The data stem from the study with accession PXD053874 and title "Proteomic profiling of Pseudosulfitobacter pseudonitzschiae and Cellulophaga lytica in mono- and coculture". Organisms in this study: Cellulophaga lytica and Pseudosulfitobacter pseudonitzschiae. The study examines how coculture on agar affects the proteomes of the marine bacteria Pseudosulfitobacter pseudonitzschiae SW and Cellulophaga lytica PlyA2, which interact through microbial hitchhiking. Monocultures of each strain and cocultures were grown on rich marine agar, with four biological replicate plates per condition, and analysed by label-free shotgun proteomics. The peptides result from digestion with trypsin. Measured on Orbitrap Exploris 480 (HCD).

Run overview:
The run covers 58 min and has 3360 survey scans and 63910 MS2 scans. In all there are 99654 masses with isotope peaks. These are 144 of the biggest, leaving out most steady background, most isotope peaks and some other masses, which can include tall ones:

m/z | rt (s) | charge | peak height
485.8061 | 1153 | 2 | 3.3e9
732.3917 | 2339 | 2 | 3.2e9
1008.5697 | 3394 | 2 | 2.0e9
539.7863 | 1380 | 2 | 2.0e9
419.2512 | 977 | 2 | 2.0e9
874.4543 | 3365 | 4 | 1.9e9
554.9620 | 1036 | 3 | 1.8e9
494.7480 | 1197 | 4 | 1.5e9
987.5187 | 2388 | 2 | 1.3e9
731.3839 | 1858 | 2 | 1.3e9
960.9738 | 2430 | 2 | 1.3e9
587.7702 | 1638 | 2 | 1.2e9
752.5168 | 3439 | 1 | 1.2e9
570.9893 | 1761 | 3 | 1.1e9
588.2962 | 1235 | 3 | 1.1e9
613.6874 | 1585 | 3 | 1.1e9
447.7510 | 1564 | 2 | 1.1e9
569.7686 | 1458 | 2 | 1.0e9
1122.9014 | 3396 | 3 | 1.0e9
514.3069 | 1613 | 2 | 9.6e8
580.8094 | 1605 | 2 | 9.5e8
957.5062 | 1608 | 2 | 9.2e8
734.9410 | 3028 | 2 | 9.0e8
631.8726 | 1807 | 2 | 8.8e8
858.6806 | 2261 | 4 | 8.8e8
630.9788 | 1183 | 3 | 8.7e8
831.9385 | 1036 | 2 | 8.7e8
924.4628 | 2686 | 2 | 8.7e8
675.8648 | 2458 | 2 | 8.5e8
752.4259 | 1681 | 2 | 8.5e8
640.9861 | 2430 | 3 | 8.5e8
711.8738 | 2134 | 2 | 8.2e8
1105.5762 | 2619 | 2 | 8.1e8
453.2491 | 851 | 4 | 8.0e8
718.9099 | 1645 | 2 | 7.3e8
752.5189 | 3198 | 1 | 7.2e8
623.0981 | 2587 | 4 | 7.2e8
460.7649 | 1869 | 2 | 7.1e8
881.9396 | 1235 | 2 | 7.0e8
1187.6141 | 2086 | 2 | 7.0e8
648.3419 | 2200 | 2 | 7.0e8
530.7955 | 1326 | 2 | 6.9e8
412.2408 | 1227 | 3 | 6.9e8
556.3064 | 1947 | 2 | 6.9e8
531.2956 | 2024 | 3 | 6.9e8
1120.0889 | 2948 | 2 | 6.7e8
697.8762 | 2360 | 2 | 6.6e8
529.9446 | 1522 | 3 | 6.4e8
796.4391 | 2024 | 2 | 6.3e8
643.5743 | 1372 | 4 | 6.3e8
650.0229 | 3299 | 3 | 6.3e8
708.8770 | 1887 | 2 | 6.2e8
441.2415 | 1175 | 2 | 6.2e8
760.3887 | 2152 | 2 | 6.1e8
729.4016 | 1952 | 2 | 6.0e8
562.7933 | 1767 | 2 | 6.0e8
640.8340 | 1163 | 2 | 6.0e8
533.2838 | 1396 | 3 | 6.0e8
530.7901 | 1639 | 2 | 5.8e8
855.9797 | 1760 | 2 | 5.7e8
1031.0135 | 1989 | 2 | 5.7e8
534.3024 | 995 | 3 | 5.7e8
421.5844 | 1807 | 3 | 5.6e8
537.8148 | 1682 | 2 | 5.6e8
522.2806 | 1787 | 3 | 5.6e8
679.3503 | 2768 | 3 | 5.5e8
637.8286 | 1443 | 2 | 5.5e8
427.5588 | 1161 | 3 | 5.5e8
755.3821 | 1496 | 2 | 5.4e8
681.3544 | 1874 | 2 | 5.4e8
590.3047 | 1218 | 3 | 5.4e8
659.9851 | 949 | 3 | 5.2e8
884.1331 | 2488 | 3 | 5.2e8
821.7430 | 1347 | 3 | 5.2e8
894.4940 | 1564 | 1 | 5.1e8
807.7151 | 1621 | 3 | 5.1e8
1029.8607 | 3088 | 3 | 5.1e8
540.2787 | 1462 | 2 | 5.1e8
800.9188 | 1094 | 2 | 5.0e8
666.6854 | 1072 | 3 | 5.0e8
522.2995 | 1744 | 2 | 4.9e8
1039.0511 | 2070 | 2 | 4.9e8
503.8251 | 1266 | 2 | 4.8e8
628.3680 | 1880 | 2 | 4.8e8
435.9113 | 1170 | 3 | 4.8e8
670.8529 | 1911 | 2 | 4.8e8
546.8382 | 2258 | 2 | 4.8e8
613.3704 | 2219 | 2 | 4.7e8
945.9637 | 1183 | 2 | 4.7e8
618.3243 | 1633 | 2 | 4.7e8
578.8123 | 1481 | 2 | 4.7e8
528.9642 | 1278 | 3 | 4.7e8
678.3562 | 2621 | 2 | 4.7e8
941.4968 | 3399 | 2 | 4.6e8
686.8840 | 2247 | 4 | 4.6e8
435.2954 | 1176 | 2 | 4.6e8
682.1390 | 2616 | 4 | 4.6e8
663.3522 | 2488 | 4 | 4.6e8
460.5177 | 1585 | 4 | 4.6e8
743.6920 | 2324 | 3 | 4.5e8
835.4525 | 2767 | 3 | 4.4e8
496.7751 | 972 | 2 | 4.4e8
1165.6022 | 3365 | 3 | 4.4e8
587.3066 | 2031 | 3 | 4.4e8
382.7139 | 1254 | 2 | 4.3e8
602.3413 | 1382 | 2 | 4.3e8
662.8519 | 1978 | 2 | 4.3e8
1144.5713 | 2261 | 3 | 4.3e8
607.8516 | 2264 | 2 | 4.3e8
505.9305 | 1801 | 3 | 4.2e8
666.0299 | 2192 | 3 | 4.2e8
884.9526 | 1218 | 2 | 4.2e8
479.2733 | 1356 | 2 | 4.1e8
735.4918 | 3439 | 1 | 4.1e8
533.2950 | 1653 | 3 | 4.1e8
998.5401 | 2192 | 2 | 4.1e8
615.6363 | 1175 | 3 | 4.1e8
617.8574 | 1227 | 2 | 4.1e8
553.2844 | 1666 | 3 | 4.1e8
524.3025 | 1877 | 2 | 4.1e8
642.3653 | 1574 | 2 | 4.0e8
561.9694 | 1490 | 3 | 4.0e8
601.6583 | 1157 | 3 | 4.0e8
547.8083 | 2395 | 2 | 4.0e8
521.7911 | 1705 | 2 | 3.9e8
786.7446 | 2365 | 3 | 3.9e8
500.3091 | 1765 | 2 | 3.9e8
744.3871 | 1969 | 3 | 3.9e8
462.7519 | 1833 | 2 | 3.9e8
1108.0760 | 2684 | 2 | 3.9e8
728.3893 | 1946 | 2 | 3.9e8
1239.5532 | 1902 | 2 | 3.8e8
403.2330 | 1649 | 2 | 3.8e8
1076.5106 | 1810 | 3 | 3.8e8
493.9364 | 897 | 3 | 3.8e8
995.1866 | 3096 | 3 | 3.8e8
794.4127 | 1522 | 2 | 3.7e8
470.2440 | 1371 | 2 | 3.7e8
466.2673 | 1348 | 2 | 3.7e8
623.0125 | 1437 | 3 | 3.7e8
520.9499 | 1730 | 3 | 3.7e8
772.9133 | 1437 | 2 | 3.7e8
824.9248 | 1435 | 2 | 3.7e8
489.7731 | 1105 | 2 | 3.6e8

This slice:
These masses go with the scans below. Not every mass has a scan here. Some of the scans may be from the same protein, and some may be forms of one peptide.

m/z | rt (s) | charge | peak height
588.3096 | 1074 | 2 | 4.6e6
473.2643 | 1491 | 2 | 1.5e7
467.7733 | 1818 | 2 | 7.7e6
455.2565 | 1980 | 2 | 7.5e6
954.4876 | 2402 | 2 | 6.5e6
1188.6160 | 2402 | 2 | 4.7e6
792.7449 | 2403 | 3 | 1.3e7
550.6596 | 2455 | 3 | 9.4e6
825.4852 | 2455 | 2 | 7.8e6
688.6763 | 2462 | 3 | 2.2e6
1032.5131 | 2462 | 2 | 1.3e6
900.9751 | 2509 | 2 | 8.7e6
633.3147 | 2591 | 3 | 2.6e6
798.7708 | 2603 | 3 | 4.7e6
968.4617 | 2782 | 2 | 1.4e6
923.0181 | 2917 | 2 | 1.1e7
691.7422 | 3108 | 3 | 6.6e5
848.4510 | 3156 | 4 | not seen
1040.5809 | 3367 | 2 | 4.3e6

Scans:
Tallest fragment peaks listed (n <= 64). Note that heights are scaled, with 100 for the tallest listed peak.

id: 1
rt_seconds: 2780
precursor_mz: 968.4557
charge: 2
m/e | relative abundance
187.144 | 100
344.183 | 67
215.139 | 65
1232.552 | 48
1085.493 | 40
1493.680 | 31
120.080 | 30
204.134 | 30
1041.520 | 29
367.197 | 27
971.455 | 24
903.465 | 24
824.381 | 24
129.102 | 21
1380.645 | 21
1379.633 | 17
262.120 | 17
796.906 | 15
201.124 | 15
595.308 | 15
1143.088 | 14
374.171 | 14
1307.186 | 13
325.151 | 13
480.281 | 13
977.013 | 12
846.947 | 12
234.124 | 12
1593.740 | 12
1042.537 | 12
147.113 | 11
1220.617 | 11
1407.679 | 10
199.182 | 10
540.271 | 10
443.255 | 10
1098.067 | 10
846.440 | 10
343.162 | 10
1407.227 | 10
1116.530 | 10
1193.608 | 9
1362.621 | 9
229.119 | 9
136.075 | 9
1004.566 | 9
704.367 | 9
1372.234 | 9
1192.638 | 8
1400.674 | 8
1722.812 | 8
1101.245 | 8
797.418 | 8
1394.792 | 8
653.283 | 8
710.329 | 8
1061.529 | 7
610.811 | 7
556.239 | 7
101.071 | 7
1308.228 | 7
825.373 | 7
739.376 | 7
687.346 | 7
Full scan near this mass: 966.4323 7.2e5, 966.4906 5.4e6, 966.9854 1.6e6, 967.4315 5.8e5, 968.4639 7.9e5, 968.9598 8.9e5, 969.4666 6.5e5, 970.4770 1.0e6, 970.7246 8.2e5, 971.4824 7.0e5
Ranking: {"TIEVNFFNFNDDLYGK": "fairly confident"}
Peaks accounted for:
| m/z | ion |
|---|---|
| 147.113 | y1 |
| 204.134 | y2 |
| 367.197 | y3 |
| 480.281 | y4 |
| 595.308 | y5 |
| 710.329 | y6 |
| 824.381 | y7 |
| 971.455 | y8 |
| 1085.493 | y9 |
| 1232.552 | y10 |
| 1379.633 | y11 |
| 1493.680 | y12 |
| 215.139 | b2 |
| 344.183 | b3 |
| 443.255 | b4 |
| 704.367 | b6 |
| 129.102 | y1-H2O |
| 1362.621 | y11-NH3 |
| 540.271 | b5-NH3 |
| 687.346 | b6-NH3 |
| 187.144 | a2 |
| 201.124 | int EV-CO |
| 229.119 | int EV |
| 234.124 | int NF-CO |
| 262.120 | int NF |
| 325.151 | int EVN-H2O |
| 343.162 | int EVN |
| 120.080 | immonium F |
| 136.075 | immonium Y |
| 1380.645 | y11 isotope |

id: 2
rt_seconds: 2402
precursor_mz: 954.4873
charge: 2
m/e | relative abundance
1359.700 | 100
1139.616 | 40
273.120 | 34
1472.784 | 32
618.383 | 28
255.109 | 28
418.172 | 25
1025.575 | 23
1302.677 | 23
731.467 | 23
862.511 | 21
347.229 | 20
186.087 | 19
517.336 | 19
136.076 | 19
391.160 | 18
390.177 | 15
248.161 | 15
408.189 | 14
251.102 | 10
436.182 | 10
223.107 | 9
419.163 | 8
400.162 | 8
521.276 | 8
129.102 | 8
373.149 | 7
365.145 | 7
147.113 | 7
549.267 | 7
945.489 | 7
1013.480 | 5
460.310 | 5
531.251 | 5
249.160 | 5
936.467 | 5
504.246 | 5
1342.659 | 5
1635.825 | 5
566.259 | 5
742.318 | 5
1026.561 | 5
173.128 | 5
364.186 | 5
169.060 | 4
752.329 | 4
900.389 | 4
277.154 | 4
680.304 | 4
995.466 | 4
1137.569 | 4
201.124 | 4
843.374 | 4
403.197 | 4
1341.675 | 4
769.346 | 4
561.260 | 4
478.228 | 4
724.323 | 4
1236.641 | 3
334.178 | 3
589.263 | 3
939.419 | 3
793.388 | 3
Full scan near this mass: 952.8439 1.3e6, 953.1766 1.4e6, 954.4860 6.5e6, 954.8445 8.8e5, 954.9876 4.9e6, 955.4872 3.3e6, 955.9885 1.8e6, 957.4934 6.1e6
Ranking: {"ANSYLGYNYMLTGIVTK": "confident"}
Peaks accounted for:
| m/z | ion |
|---|---|
| 147.113 | y1 |
| 248.161 | y2 |
| 347.229 | y3 |
| 460.310 | y4 |
| 517.336 | y5 |
| 618.383 | y6 |
| 731.467 | y7 |
| 862.511 | y8 |
| 1025.575 | y9 |
| 1139.616 | y10 |
| 1302.677 | y11 |
| 1359.700 | y12 |
| 1472.784 | y13 |
| 186.087 | b2 |
| 273.120 | b3 |
| 436.182 | b4 |
| 549.267 | b5 |
| 769.346 | b7 |
| 129.102 | y1-H2O |
| 169.060 | b2-NH3 |
| 255.109 | b3-H2O |
| 418.172 | b4-H2O |
| 589.263 | b6-NH3 |
| 752.329 | b7-NH3 |
| 408.189 | a4 |
| 521.276 | a5 |
| 173.128 | int VT-CO |
| 201.124 | int VT |
| 223.107 | int SY-CO |
| 249.160 | int YL-CO |
| 251.102 | int SY |
| 277.154 | int YL |
| 334.178 | int YLG |
| 364.186 | int SYL |
| 365.145 | int NSY |
| 478.228 | int NSYL |
| 136.076 | immonium Y |

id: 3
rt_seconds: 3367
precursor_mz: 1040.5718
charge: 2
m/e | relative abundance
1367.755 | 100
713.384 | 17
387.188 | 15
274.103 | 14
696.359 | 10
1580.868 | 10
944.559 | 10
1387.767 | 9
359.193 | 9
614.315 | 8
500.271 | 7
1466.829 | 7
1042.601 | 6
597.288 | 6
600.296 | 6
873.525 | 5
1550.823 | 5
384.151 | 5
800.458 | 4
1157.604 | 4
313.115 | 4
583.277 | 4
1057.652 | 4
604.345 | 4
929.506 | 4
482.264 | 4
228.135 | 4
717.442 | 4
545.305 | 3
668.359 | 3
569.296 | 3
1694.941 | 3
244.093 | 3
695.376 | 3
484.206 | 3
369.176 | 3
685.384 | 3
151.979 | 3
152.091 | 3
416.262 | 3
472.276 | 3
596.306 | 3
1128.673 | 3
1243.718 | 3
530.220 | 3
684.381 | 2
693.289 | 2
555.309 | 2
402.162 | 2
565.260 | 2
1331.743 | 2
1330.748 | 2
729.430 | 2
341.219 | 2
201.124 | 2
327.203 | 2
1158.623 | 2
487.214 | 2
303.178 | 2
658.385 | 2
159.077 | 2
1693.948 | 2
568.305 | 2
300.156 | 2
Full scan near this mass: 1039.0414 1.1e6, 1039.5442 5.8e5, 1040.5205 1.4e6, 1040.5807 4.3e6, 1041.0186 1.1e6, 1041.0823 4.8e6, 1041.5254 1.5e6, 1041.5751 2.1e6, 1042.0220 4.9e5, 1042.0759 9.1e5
Ranking: {"SADILNVPIDLEAAIEIAGR": "confident"}
Peaks accounted for:
| m/z | ion |
|---|---|
| 303.178 | y3 |
| 416.262 | y4 |
| 545.305 | y5 |
| 658.385 | y6 |
| 729.430 | y7 |
| 800.458 | y8 |
| 929.506 | y9 |
| 1367.755 | y13 |
| 684.381 | y13++ |
| 1466.829 | y14 |
| 1580.868 | y15 |
| 1693.948 | y16 |
| 159.077 | b2 |
| 274.103 | b3 |
| 387.188 | b4 |
| 500.271 | b5 |
| 614.315 | b6 |
| 713.384 | b7 |
| 369.176 | b4-H2O |
| 482.264 | b5-H2O |
| 596.306 | b6-H2O |
| 597.288 | b6-NH3 |
| 695.376 | b7-H2O |
| 696.359 | b7-NH3 |
| 359.193 | a4 |
| 472.276 | a5 |
| 228.135 | int LN |
| 300.156 | int ADI |
| 327.203 | int LNV |
| 341.219 | int ILN |
| 1694.941 | y16 isotope |
Likely co-fragmented peptide: DGASAQYGSDAIAGVINMVLK (2+), giving b3 244.093, b5 402.162, b6 530.220, y5 604.345, b7 693.289, y8 873.525, y9 944.559, y10 1057.652, y13 1330.748, y14 1387.767, y15 1550.823

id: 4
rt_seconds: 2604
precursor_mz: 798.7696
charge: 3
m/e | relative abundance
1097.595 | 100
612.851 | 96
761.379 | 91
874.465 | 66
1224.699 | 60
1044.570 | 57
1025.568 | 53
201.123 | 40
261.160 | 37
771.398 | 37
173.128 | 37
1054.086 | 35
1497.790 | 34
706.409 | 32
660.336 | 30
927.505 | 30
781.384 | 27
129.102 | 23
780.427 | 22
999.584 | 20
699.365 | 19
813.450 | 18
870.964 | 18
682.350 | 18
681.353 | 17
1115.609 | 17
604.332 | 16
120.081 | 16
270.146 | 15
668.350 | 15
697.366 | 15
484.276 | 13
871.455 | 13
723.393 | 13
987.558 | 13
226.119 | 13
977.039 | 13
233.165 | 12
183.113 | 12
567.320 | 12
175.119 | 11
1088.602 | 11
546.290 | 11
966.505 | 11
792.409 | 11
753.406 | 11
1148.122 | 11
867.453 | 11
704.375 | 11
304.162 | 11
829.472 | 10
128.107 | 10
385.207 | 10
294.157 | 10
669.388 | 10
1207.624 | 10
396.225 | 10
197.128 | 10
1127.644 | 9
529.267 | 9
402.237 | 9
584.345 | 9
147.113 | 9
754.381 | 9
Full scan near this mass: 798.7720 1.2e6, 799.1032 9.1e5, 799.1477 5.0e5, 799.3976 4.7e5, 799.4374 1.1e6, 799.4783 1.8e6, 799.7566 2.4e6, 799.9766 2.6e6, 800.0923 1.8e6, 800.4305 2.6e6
Ranking: {"VTSGPVLDKPGDLAGLLTNLEER": "confident"}
Peaks accounted for:
| m/z | ion |
|---|---|
| 175.119 | y1 |
| 304.162 | y2 |
| 546.290 | y4 |
| 660.336 | y5 |
| 761.379 | y6 |
| 874.465 | y7 |
| 987.558 | y8 |
| 1044.570 | y9 |
| 1115.609 | y10 |
| 1497.790 | y14 |
| 813.450 | y15++ |
| 870.964 | y16++ |
| 927.505 | y17++ |
| 977.039 | y18++ |
| 1025.568 | y19++ |
| 1054.086 | y20++ |
| 1097.595 | y21++ |
| 1148.122 | y22++ |
| 201.123 | b2 |
| 704.375 | b15++ |
| 529.267 | y4-NH3 |
| 183.113 | b2-H2O |
| 270.146 | b3-H2O |
| 173.128 | a2 |
| 197.128 | int PV |

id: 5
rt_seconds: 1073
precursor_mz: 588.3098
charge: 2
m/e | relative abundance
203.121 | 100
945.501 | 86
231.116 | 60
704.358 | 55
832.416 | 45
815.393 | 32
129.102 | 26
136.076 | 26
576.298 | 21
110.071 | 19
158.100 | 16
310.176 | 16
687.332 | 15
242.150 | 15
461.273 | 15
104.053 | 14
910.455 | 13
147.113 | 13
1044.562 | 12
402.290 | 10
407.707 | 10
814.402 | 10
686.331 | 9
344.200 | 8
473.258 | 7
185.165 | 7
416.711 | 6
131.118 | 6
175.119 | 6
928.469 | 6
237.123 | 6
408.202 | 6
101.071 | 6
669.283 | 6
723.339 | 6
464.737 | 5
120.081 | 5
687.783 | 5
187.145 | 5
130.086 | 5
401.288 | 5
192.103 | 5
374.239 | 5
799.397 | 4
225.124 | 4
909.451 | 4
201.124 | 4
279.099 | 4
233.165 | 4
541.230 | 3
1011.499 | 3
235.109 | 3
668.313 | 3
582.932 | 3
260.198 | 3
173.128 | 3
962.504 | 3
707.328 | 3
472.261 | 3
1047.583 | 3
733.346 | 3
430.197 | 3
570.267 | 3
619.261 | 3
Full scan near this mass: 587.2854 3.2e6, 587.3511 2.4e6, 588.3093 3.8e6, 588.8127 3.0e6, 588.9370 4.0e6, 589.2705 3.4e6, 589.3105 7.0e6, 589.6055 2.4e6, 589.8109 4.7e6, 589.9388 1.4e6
Ranking: {"MVLQQDSNIK": "confident"}
Peaks accounted for:
| m/z | ion |
|---|---|
| 147.113 | y1 |
| 260.198 | y2 |
| 374.239 | y3 |
| 461.273 | y4 |
| 576.298 | y5 |
| 704.358 | y6 |
| 832.416 | y7 |
| 416.711 | y7++ |
| 945.501 | y8 |
| 473.258 | y8++ |
| 1044.562 | y9 |
| 231.116 | b2 |
| 344.200 | b3 |
| 472.261 | b4 |
| 129.102 | y1-H2O |
| 130.086 | y1-NH3 |
| 687.332 | y6-NH3 |
| 814.402 | y7-H2O |
| 815.393 | y7-NH3 |
| 407.707 | y7-H2O++ |
| 408.202 | y7-NH3++ |
| 928.469 | y8-NH3 |
| 464.737 | y8-NH3++ |
| 1011.499 | b9-H2O |
| 203.121 | a2 |
| 242.150 | int LQ |
| 430.197 | int DSNI |
| 101.071 | immonium Q |
| 104.053 | immonium M |

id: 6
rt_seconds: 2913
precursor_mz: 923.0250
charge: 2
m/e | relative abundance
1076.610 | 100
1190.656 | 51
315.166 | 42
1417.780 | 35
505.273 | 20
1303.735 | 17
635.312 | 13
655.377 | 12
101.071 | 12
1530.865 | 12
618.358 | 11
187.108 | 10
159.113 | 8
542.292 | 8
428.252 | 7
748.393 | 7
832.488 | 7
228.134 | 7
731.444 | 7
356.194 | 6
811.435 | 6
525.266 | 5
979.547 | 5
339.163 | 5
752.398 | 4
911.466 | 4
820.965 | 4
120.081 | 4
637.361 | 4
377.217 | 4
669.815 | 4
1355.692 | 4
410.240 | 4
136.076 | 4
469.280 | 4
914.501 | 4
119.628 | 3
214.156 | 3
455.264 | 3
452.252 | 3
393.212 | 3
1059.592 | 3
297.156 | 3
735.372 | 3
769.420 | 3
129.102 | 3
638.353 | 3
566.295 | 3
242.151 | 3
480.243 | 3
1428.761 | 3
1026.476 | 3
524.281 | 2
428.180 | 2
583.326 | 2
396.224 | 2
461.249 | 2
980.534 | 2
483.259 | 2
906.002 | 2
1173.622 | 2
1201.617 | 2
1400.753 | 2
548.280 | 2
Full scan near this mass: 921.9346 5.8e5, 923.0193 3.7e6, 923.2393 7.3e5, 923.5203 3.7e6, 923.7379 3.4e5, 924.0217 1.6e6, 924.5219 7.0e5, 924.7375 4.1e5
Ranking: {"SVQINLNPFTLIGATTR": "fairly confident"}
Peaks accounted for:
| m/z | ion |
|---|---|
| 377.217 | y3 |
| 505.273 | y5 |
| 618.358 | y6 |
| 731.444 | y7 |
| 832.488 | y8 |
| 1076.610 | y10 |
| 1190.656 | y11 |
| 1303.735 | y12 |
| 1417.780 | y13 |
| 1530.865 | y14 |
| 187.108 | b2 |
| 315.166 | b3 |
| 428.252 | b4 |
| 542.292 | b5 |
| 655.377 | b6 |
| 769.420 | b7 |
| 1059.592 | y10-NH3 |
| 1173.622 | y11-NH3 |
| 1400.753 | y13-NH3 |
| 820.965 | y15-H2O++ |
| 297.156 | b3-H2O |
| 410.240 | b4-H2O |
| 524.281 | b5-H2O |
| 525.266 | b5-NH3 |
| 637.361 | b6-H2O |
| 638.353 | b6-NH3 |
| 752.398 | b7-NH3 |
| 159.113 | a2 |
| 914.501 | p-NH3++ |
| 214.156 | int QI-CO |
| 228.134 | int VQ |
| 242.151 | int QI |
| 356.194 | int QIN |
| 455.264 | int VQIN |
| 469.280 | int QINL |
| 101.071 | immonium Q |
| 120.081 | immonium F |

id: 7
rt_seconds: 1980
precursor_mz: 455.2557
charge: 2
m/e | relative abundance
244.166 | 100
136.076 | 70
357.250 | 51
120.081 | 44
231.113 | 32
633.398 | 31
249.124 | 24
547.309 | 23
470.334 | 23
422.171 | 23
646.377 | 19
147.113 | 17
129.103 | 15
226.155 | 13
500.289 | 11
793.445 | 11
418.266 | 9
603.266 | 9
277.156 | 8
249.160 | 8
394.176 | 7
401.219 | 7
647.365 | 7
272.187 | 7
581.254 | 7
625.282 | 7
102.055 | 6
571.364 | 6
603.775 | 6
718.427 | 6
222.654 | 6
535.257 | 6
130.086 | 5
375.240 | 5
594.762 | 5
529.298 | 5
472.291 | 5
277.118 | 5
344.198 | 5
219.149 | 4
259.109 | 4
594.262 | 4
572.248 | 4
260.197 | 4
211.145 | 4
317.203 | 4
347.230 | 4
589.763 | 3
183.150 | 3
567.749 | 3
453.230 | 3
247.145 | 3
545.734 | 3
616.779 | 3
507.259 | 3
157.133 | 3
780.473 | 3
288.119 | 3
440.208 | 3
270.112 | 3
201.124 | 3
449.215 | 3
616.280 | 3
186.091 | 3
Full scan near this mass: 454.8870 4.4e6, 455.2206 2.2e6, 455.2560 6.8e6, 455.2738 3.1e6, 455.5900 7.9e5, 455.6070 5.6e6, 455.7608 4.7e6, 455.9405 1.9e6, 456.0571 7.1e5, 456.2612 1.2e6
Ranking: {"EFYLLPK": "fairly confident"}
Peaks accounted for:
| m/z | ion |
|---|---|
| 147.113 | y1 |
| 244.166 | y2 |
| 357.250 | y3 |
| 470.334 | y4 |
| 633.398 | y5 |
| 317.203 | y5++ |
| 780.473 | y6 |
| 277.118 | b2 |
| 129.103 | y1-H2O |
| 130.086 | y1-NH3 |
| 226.155 | y2-H2O |
| 259.109 | b2-H2O |
| 422.171 | b3-H2O |
| 535.257 | b4-H2O |
| 102.055 | a1 |
| 249.124 | a2 |
| 183.150 | int LP-CO |
| 211.145 | int LP |
| 249.160 | int YL-CO |
| 277.156 | int YL |
| 120.081 | immonium F |
| 136.076 | immonium Y |

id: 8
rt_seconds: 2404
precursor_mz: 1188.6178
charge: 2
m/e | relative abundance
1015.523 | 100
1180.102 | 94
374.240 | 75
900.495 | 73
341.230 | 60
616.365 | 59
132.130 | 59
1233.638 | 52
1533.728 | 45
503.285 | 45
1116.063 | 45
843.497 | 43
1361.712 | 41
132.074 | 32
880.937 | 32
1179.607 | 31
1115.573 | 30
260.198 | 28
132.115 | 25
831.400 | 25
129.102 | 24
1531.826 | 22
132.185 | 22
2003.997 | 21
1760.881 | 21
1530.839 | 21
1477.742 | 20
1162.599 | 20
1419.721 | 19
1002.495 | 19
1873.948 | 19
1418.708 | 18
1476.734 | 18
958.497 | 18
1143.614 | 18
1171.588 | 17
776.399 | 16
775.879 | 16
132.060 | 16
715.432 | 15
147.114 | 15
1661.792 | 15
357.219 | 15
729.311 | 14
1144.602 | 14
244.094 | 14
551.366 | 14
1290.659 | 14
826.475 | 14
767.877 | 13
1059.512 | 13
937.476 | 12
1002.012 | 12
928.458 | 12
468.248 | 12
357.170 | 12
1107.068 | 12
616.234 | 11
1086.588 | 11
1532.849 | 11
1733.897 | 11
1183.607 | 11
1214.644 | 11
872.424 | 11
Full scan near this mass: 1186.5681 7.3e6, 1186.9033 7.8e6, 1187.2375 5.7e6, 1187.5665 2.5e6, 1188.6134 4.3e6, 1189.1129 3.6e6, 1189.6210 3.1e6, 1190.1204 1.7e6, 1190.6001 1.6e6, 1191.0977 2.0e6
Ranking: {"ALRPLSFDDFAGQDQVLENLK": "confident"}
Peaks accounted for:
| m/z | ion |
|---|---|
| 147.114 | y1 |
| 260.198 | y2 |
| 374.240 | y3 |
| 503.285 | y4 |
| 616.365 | y5 |
| 715.432 | y6 |
| 843.497 | y7 |
| 1086.588 | y9 |
| 1143.614 | y10 |
| 1214.644 | y11 |
| 1361.712 | y12 |
| 1476.734 | y13 |
| 341.230 | b3 |
| 551.366 | b5 |
| 900.495 | b8 |
| 1015.523 | b9 |
| 1162.599 | b10 |
| 1233.638 | b11 |
| 1290.659 | b12 |
| 1418.708 | b13 |
| 1533.728 | b14 |
| 1661.792 | b15 |
| 831.400 | b15++ |
| 1760.881 | b16 |
| 880.937 | b16++ |
| 1873.948 | b17 |
| 937.476 | b17++ |
| 1002.012 | b18++ |
| 1115.573 | b20++ |
| 129.102 | y1-H2O |
| 357.219 | y3-NH3 |
| 826.475 | y7-NH3 |
| 1144.602 | y20-NH3++ |
| 872.424 | b16-NH3++ |
| 928.458 | b17-H2O++ |
| 1107.068 | b20-NH3++ |
| 1179.607 | p-H2O++ |
| 1180.102 | p-NH3++ |
| 244.094 | int QD |
| 1419.721 | b13 isotope |
| 1477.742 | y13 isotope |

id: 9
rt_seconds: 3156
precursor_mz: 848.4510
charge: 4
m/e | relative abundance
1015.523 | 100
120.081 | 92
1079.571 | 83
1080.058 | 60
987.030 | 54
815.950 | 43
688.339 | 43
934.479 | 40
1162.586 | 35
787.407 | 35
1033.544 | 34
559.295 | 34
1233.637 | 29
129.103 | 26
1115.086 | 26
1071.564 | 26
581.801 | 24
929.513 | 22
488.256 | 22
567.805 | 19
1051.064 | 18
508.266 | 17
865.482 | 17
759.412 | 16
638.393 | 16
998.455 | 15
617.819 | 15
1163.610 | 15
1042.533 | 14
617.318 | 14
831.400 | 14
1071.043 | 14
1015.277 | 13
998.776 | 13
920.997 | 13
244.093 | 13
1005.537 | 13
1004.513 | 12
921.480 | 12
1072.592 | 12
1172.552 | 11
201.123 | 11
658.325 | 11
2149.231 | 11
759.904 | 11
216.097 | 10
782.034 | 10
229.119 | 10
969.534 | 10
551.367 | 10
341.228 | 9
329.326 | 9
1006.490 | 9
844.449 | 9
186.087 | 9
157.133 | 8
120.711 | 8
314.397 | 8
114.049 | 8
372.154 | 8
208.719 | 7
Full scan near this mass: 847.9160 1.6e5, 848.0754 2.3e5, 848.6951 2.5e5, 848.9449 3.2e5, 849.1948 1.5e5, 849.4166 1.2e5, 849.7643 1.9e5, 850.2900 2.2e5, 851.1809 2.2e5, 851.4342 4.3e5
Against scan 8, the neutral mass is about 1014.55 Da heavier. The peaks in common include scan 8's b3, b5, b9, b10, b11 and b15++.
Ranking: {"ALRPLSFDDFAGQDQVLENLKVFVEAANQR": "fairly confident"}
Peaks accounted for:
| m/z | ion |
|---|---|
| 488.256 | y4 |
| 559.295 | y5 |
| 688.339 | y6 |
| 787.407 | y7 |
| 934.479 | y8 |
| 1033.544 | y9 |
| 759.412 | y13++ |
| 815.950 | y14++ |
| 865.482 | y15++ |
| 929.513 | y16++ |
| 987.030 | y17++ |
| 1051.064 | y18++ |
| 1079.571 | y19++ |
| 1115.086 | y20++ |
| 341.228 | b3 |
| 551.367 | b5 |
| 638.393 | b6 |
| 1015.523 | b9 |
| 508.266 | b9++ |
| 1162.586 | b10 |
| 581.801 | b10++ |
| 1233.637 | b11 |
| 617.318 | b11++ |
| 831.400 | b15++ |
| 920.997 | y16-NH3++ |
| 1042.533 | y18-NH3++ |
| 1071.043 | y19-NH3++ |
| 157.133 | a2 |
| 186.087 | int GQ |
| 201.123 | int LS |
| 216.097 | int QD-CO |
| 229.119 | int VE |
| 244.093 | int QD |
| 372.154 | int QDQ |
| 120.081 | immonium F |
| 617.819 | b11++ isotope |

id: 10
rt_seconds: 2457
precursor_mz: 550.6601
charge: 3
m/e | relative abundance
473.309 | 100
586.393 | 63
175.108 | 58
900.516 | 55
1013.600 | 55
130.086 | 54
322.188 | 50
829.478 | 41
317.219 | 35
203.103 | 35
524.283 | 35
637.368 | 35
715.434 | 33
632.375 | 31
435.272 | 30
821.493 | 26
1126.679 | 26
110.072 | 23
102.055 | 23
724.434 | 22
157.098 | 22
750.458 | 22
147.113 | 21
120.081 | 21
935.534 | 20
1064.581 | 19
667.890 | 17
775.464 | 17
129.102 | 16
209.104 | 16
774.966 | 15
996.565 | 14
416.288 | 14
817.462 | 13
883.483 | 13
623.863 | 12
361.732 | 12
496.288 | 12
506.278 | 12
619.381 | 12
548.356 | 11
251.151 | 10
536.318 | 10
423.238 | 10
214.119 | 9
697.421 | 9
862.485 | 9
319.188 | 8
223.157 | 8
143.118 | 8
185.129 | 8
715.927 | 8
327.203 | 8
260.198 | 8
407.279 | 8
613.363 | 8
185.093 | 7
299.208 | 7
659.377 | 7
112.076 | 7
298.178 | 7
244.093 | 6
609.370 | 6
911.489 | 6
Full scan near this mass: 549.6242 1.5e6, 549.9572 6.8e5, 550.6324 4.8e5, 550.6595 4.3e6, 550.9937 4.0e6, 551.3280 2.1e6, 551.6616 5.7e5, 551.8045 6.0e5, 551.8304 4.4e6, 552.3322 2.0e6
Ranking: {"TTLAHILANELGVGIK": "confident"}
Peaks accounted for:
| m/z | ion |
|---|---|
| 147.113 | y1 |
| 260.198 | y2 |
| 317.219 | y3 |
| 416.288 | y4 |
| 473.309 | y5 |
| 586.393 | y6 |
| 715.434 | y7 |
| 829.478 | y8 |
| 900.516 | y9 |
| 1013.600 | y10 |
| 1126.679 | y11 |
| 632.375 | y12++ |
| 667.890 | y13++ |
| 724.434 | y14++ |
| 774.966 | y15++ |
| 203.103 | b2 |
| 524.283 | b5 |
| 637.368 | b6 |
| 319.188 | b6++ |
| 750.458 | b7 |
| 821.493 | b8 |
| 935.534 | b9 |
| 1064.581 | b10 |
| 129.102 | y1-H2O |
| 130.086 | y1-NH3 |
| 299.208 | y3-H2O |
| 697.421 | y7-H2O |
| 883.483 | y9-NH3 |
| 996.565 | y10-NH3 |
| 623.863 | y12-NH3++ |
| 659.377 | y13-NH3++ |
| 715.927 | y14-NH3++ |
| 185.093 | b2-H2O |
| 298.178 | b3-H2O |
| 506.278 | b5-H2O |
| 175.108 | a2 |
| 496.288 | a5 |
| 609.370 | a6 |
| 157.098 | int GV |
| 185.129 | int LA |
| 209.104 | int AH |
| 214.119 | int GVG |
| 223.157 | int HI-CO |
| 244.093 | int NE |
| 251.151 | int HI |
| 322.188 | int LAH |
| 327.203 | int LGVG |
| 423.238 | int TLAH |
| 435.272 | int LAHI |
| 102.055 | immonium E |
| 110.072 | immonium H |
| 775.464 | y15++ isotope |

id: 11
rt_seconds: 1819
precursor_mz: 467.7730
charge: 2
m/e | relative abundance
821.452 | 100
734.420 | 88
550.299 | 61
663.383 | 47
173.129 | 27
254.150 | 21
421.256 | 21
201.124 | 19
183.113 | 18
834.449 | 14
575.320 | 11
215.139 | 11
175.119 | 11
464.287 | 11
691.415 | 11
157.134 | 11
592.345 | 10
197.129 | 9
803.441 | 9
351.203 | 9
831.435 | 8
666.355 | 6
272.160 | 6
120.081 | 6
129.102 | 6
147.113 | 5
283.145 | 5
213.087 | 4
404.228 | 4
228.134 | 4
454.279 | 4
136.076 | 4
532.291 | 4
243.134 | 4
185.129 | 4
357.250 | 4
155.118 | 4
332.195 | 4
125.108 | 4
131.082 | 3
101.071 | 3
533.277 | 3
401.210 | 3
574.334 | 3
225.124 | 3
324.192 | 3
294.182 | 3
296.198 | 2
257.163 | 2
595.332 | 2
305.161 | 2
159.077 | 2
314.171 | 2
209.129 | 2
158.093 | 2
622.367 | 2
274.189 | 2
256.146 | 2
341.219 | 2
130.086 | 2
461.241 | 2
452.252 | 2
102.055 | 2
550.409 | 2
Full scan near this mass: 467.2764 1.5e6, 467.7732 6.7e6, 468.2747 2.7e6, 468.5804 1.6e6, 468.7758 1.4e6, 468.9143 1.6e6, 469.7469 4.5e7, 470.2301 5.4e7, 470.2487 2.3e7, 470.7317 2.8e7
Ranking: {"LSAIEFVR": "confident"}
Peaks accounted for:
| m/z | ion |
|---|---|
| 175.119 | y1 |
| 274.189 | y2 |
| 421.256 | y3 |
| 550.299 | y4 |
| 663.383 | y5 |
| 332.195 | y5++ |
| 734.420 | y6 |
| 821.452 | y7 |
| 201.124 | b2 |
| 272.160 | b3 |
| 158.093 | y1-NH3 |
| 257.163 | y2-NH3 |
| 404.228 | y3-NH3 |
| 532.291 | y4-H2O |
| 533.277 | y4-NH3 |
| 803.441 | y7-H2O |
| 183.113 | b2-H2O |
| 254.150 | b3-H2O |
| 173.129 | a2 |
| 131.082 | int SA-CO |
| 157.134 | int AI-CO |
| 159.077 | int SA |
| 185.129 | int AI |
| 215.139 | int IE-CO |
| 225.124 | int IE-H2O |
| 243.134 | int IE |
| 314.171 | int AIE |
| 461.241 | int AIEF |
| 102.055 | immonium E |
| 120.081 | immonium F |

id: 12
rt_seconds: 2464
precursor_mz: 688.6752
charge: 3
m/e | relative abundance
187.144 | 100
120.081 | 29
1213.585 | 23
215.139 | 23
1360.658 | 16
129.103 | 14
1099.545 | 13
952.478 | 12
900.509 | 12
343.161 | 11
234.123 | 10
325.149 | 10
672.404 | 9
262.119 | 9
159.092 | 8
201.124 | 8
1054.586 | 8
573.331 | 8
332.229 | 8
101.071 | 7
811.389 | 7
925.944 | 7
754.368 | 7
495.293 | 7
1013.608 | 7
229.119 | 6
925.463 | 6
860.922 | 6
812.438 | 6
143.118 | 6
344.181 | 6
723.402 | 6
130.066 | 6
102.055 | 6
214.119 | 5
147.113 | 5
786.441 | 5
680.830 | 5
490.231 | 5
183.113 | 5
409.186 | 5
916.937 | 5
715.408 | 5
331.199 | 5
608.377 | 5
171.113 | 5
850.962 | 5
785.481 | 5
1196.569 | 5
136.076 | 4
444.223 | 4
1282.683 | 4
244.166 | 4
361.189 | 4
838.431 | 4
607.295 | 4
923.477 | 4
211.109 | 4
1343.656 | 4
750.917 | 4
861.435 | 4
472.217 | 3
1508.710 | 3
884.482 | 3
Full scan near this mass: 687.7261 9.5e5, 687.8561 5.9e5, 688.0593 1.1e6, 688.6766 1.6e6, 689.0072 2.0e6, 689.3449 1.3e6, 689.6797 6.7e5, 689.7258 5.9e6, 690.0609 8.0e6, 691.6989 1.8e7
Compared with scan 1, the neutral mass is about 128.11 Da heavier. Shared peaks include scan 1's b2, b3 and y1. Moved by the same mass: scan 1's y3 to 495.293 (y4 here), y4 to 608.377 (y5 here), y5 to 723.402 (y6 here), y6 to 838.431 (y7 here), y7 to 952.478 (y8 here).
Ranking: {"TIEVNFFNFNDDLYGKK": "confident"}
Peaks accounted for:
| m/z | ion |
|---|---|
| 147.113 | y1 |
| 332.229 | y3 |
| 495.293 | y4 |
| 608.377 | y5 |
| 723.402 | y6 |
| 838.431 | y7 |
| 952.478 | y8 |
| 1099.545 | y9 |
| 1213.585 | y10 |
| 607.295 | y10++ |
| 1360.658 | y11 |
| 680.830 | y11++ |
| 754.368 | y12++ |
| 811.389 | y13++ |
| 860.922 | y14++ |
| 215.139 | b2 |
| 344.181 | b3 |
| 129.103 | y1-H2O |
| 1196.569 | y10-NH3 |
| 916.937 | y15-NH3++ |
| 187.144 | a2 |
| 201.124 | int EV-CO |
| 211.109 | int EV-H2O |
| 214.119 | int VN |
| 229.119 | int EV |
| 234.123 | int NF-CO |
| 262.119 | int NF |
| 325.149 | int EVN-H2O |
| 343.161 | int EVN |
| 361.189 | int VNF |
| 409.186 | int NFF |
| 490.231 | int EVNF |
| 102.055 | immonium E |
| 120.081 | immonium F |
| 136.076 | immonium Y |

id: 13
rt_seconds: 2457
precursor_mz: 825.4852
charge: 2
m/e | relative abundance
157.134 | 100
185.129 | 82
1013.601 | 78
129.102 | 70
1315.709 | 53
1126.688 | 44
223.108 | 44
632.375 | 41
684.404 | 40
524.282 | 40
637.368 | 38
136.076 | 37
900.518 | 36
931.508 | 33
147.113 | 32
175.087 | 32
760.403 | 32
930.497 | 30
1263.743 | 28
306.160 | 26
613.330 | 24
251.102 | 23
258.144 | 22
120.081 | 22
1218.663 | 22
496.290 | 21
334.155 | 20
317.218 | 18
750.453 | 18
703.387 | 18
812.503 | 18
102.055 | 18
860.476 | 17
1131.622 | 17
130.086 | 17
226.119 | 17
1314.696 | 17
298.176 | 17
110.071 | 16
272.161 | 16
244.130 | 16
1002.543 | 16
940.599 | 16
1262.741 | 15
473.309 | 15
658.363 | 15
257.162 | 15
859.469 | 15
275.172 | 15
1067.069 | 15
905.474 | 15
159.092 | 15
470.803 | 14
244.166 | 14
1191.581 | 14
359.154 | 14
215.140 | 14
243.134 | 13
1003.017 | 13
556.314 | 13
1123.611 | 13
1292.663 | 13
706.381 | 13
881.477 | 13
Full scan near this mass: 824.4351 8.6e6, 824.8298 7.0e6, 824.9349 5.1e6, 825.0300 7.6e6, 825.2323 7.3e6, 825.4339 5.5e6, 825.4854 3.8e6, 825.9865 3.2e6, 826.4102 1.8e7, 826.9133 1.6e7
The same neutral mass as scan 10, at another charge and at about the same time. Shared peaks include that scan's b7, y1, y3, y5, y9, y10, y11 and y12++.
Ranking: {"TTLAHILANELGVGIK": "fairly confident"}
Peaks accounted for:
| m/z | ion |
|---|---|
| 147.113 | y1 |
| 317.218 | y3 |
| 473.309 | y5 |
| 900.518 | y9 |
| 1013.601 | y10 |
| 1126.688 | y11 |
| 1263.743 | y12 |
| 632.375 | y12++ |
| 524.282 | b5 |
| 637.368 | b6 |
| 750.453 | b7 |
| 129.102 | y1-H2O |
| 130.086 | y1-NH3 |
| 298.176 | b3-H2O |
| 496.290 | a5 |
| 102.055 | immonium E |
| 110.071 | immonium H |

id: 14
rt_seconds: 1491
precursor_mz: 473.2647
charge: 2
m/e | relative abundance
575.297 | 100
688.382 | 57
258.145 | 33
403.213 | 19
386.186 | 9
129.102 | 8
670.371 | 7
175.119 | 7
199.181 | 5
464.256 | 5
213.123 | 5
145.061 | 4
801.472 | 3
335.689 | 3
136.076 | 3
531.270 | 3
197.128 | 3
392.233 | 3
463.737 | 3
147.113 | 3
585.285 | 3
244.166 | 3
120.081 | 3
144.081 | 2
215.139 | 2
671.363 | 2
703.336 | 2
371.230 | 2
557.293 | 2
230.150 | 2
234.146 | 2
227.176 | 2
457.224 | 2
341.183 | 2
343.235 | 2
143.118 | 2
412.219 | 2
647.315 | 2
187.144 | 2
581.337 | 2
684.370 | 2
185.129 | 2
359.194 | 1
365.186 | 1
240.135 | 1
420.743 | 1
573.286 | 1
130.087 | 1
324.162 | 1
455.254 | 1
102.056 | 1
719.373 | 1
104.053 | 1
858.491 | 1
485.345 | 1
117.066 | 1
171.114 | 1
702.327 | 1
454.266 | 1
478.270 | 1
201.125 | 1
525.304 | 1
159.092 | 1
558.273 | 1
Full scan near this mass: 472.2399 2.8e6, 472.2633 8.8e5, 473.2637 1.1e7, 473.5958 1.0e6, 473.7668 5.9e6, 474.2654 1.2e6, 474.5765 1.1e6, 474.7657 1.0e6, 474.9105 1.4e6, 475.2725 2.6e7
Ranking: {"SGLLTAPMR": "confident"}
Peaks accounted for:
| m/z | ion |
|---|---|
| 175.119 | y1 |
| 403.213 | y3 |
| 575.297 | y5 |
| 688.382 | y6 |
| 801.472 | y7 |
| 858.491 | y8 |
| 145.061 | b2 |
| 258.145 | b3 |
| 371.230 | b4 |
| 386.186 | y3-NH3 |
| 457.224 | y4-NH3 |
| 557.293 | y5-H2O |
| 558.273 | y5-NH3 |
| 670.371 | y6-H2O |
| 335.689 | y6-H2O++ |
| 392.233 | y7-H2O++ |
| 420.743 | y8-H2O++ |
| 240.135 | b3-H2O |
| 454.266 | b5-H2O |
| 525.304 | b6-H2O |
| 117.066 | a2 |
| 230.150 | a3 |
| 343.235 | a4 |
| 464.256 | p-H2O++ |
| 143.118 | int GL-CO |
| 171.114 | int GL |
| 187.144 | int LT-CO |
| 197.128 | int LT-H2O |
| 199.181 | int LL-CO |
| 215.139 | int LT |
| 227.176 | int LL |
| 104.053 | immonium M |

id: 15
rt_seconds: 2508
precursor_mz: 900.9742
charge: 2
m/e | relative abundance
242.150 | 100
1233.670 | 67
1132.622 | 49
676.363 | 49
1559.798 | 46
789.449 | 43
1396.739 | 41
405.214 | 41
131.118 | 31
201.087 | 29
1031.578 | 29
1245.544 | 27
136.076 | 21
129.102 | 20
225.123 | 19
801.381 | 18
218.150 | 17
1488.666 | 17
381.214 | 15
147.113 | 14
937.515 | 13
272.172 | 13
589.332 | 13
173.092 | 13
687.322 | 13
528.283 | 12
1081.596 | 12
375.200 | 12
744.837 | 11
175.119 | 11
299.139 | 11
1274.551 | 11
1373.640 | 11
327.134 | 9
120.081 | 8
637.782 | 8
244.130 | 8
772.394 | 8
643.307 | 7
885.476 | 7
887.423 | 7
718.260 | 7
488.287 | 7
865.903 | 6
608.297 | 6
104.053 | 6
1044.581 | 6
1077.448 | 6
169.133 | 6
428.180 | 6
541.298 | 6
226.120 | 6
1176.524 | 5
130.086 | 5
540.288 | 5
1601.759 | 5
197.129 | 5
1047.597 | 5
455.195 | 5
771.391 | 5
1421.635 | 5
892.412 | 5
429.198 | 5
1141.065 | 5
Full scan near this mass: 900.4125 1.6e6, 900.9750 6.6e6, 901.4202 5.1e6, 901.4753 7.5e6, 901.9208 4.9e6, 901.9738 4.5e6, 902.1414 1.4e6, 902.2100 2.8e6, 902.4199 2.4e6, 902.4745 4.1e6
Ranking: {"LQYYTTELLSTIAER": "confident"}
Peaks accounted for:
| m/z | ion |
|---|---|
| 175.119 | y1 |
| 375.200 | y3 |
| 488.287 | y4 |
| 589.332 | y5 |
| 676.363 | y6 |
| 789.449 | y7 |
| 1031.578 | y9 |
| 1132.622 | y10 |
| 1233.670 | y11 |
| 1396.739 | y12 |
| 1559.798 | y13 |
| 242.150 | b2 |
| 405.214 | b3 |
| 771.391 | y13-H2O++ |
| 225.123 | b2-NH3 |
| 173.092 | int AE-CO |
| 201.087 | int AE |
| 299.139 | int YY-CO |
| 327.134 | int YY |
| 428.180 | int YYT |
| 455.195 | int QYY |
| 136.076 | immonium Y |

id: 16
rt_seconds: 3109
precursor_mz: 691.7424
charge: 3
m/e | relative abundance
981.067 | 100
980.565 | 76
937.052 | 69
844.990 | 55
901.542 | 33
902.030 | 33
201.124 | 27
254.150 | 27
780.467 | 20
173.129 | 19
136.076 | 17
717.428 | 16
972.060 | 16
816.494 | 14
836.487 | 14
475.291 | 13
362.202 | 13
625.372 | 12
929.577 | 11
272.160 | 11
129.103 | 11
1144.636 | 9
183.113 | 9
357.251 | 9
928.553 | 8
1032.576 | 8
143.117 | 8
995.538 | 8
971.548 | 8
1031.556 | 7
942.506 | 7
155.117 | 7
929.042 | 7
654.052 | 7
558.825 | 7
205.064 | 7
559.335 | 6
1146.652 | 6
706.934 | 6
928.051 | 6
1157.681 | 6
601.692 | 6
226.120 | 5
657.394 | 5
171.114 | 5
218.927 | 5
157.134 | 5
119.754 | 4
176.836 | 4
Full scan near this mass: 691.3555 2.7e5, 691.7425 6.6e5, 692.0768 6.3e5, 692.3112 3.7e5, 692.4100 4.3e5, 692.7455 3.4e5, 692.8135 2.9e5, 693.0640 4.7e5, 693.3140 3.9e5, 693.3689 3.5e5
Compared with scan 11, this peptide measures about 1138.67 Da heavier. Shared peaks include scan 11's b2 and b3. Shifted by that mass, divided by the ion's charge: scan 11's y5++ to 901.542 (y15++ here).
Ranking: {"LSAIEFVRDILVNKLNTK": "confident"}
Peaks accounted for:
| m/z | ion |
|---|---|
| 362.202 | y3 |
| 475.291 | y4 |
| 717.428 | y6 |
| 816.494 | y7 |
| 929.577 | y8 |
| 1157.681 | y10 |
| 657.394 | y11++ |
| 706.934 | y12++ |
| 780.467 | y13++ |
| 844.990 | y14++ |
| 901.542 | y15++ |
| 937.052 | y16++ |
| 980.565 | y17++ |
| 201.124 | b2 |
| 272.160 | b3 |
| 1031.556 | b9 |
| 1144.636 | b10 |
| 129.103 | y1-H2O |
| 928.051 | y16-H2O++ |
| 972.060 | y17-NH3++ |
| 183.113 | b2-H2O |
| 254.150 | b3-H2O |
| 173.129 | a2 |
| 928.553 | y16-H2O++ isotope |
| 981.067 | y17++ isotope |

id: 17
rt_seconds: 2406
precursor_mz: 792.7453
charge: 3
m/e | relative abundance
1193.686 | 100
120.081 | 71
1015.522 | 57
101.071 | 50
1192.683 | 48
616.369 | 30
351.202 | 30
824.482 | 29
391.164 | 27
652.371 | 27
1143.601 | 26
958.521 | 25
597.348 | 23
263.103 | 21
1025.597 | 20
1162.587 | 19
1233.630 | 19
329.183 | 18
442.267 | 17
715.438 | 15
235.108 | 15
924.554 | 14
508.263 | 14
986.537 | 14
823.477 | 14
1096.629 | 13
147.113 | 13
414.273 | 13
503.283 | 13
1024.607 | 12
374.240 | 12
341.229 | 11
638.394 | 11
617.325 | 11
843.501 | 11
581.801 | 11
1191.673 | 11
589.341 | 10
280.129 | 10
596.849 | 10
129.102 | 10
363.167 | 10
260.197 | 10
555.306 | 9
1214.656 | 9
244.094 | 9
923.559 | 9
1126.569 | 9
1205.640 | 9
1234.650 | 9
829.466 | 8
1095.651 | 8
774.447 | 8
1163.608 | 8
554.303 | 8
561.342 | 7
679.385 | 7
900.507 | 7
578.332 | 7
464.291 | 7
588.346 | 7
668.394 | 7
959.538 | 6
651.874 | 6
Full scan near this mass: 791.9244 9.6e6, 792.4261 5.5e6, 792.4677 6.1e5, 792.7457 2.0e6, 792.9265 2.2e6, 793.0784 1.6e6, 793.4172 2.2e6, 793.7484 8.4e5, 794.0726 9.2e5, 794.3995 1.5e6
The same neutral mass as scan 8, at another charge and at about the same time. The peaks in common include that scan's y2, y3, y4, y5, y6, y7, y10 and y11.
Ranking: {"ALRPLSFDDFAGQDQVLENLK": "confident"}
Peaks accounted for:
| m/z | ion |
|---|---|
| 147.113 | y1 |
| 260.197 | y2 |
| 374.240 | y3 |
| 503.283 | y4 |
| 616.369 | y5 |
| 715.438 | y6 |
| 843.501 | y7 |
| 958.521 | y8 |
| 1143.601 | y10 |
| 1214.656 | y11 |
| 341.229 | b3 |
| 638.394 | b6 |
| 900.507 | b8 |
| 1015.522 | b9 |
| 508.263 | b9++ |
| 1162.587 | b10 |
| 581.801 | b10++ |
| 1233.630 | b11 |
| 617.325 | b11++ |
| 129.102 | y1-H2O |
| 1126.569 | y10-NH3 |
| 1205.640 | a11 |
| 391.164 | int DFAG |
| 101.071 | immonium Q |
| 120.081 | immonium F |

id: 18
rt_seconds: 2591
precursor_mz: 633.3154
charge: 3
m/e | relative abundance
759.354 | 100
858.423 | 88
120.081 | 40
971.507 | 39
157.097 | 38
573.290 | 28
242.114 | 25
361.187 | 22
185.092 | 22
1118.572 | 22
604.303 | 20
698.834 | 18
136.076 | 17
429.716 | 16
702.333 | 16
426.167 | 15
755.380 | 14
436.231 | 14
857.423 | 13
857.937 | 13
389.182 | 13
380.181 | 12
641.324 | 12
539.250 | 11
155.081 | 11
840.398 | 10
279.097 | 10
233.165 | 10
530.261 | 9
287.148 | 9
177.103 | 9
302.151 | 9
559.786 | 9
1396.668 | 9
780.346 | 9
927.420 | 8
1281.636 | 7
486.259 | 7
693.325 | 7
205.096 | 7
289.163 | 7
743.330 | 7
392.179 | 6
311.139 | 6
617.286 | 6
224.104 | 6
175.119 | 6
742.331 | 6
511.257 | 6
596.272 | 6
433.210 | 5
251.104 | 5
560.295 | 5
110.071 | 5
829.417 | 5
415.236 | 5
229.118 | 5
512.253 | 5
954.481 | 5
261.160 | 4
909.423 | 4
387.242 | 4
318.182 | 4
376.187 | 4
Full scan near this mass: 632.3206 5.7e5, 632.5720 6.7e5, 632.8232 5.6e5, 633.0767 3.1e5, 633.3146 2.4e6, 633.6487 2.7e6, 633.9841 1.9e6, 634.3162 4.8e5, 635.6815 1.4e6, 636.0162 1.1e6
Ranking: {"SPGFIDYFIVGEHFNR": "confident"}
Peaks accounted for:
| m/z | ion |
|---|---|
| 175.119 | y1 |
| 289.163 | y2 |
| 436.231 | y3 |
| 573.290 | y4 |
| 287.148 | y4++ |
| 702.333 | y5 |
| 759.354 | y6 |
| 380.181 | y6++ |
| 858.423 | y7 |
| 429.716 | y7++ |
| 971.507 | y8 |
| 486.259 | y8++ |
| 1118.572 | y9 |
| 559.786 | y9++ |
| 1281.636 | y10 |
| 641.324 | y10++ |
| 1396.668 | y11 |
| 698.834 | y11++ |
| 755.380 | y12++ |
| 857.423 | y14++ |
| 604.303 | y15+++ |
| 185.092 | b2 |
| 242.114 | b3 |
| 389.182 | b4 |
| 927.420 | b8 |
| 742.331 | y6-NH3 |
| 954.481 | y8-NH3 |
| 224.104 | b3-H2O |
| 909.423 | b8-H2O |
| 157.097 | a2 |
| 361.187 | a4 |
| 155.081 | int PG |
| 177.103 | int GF-CO |
| 205.096 | int GF |
| 229.118 | int ID |
| 233.165 | int FI-CO |
| 251.104 | int DY-CO |
| 261.160 | int FI |
| 279.097 | int DY |
| 302.151 | int PGF |
| 311.139 | int YF |
| 318.182 | int GFI |
| 376.187 | int FID |
| 392.179 | int IDY |
| 415.236 | int PGFI |
| 426.167 | int DYF |
| 433.210 | int GFID |
| 530.261 | int PGFID |
| 539.250 | int FIDY |
| 693.325 | int PGFIDY |
| 110.071 | immonium H |
| 120.081 | immonium F |
| 136.076 | immonium Y |

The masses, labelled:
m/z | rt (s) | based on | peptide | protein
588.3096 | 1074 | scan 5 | MVLQQDSNIK | Riboflavin biosynthesis protein (F0RBH1)
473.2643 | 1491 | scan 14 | SGLLTAPMR | ruvB
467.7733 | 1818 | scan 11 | LSAIEFVR | Riboflavin biosynthesis protein (F0RBH1)
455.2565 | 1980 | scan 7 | EFYLLPK | Glycosyl transferase family 39 (F0RB07)
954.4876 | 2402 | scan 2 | ANSYLGYNYMLTGIVTK | Riboflavin biosynthesis protein (F0RBH1)
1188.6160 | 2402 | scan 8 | ALRPLSFDDFAGQDQVLENLK | ruvB
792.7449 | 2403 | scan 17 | ALRPLSFDDFAGQDQVLENLK | ruvB
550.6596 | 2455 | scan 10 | TTLAHILANELGVGIK | ruvB
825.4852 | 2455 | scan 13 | TTLAHILANELGVGIK | ruvB
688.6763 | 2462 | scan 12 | TIEVNFFNFNDDLYGKK | Riboflavin biosynthesis protein (F0RBH1)
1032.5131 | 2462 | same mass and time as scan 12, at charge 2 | TIEVNFFNFNDDLYGKK | Riboflavin biosynthesis protein (F0RBH1)
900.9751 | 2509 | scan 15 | LQYYTTELLSTIAER | ruvB
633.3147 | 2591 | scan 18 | SPGFIDYFIVGEHFNR | Glycosyl transferase family 39 (F0RB07)
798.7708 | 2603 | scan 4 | VTSGPVLDKPGDLAGLLTNLEER | ruvB
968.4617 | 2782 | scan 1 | TIEVNFFNFNDDLYGK | Riboflavin biosynthesis protein (F0RBH1)
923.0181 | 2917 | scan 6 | SVQINLNPFTLIGATTR | ruvB
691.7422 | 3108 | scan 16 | LSAIEFVRDILVNKLNTK | Riboflavin biosynthesis protein (F0RBH1)
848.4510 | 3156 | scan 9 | ALRPLSFDDFAGQDQVLENLKVFVEAANQR | ruvB
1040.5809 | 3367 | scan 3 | SADILNVPIDLEAAIEIAGR | ruvB

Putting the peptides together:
- Scans 1, 2, 5, 11, 12 and 16: 6 peptides of Riboflavin biosynthesis protein (Celly_1769, F0RBH1). These scans cover residues 59-68, 100-117, 179-195 and 254-270 of its 309 residues.
- Scans 3, 4, 6, 8, 9, 10, 13, 14, 15 and 17: 8 peptides of Holliday junction branch migration complex subunit RuvB (ruvB, F0RCJ1). These scans cover residues 22-51, 69-107, 147-172 and 181-215 of its 340 residues.
- Scans 7 and 18: 2 peptides of Glycosyl transferase family 39 (Celly_2767, F0RB07). These scans cover residues 232-247 and 445-451 of its 473 residues.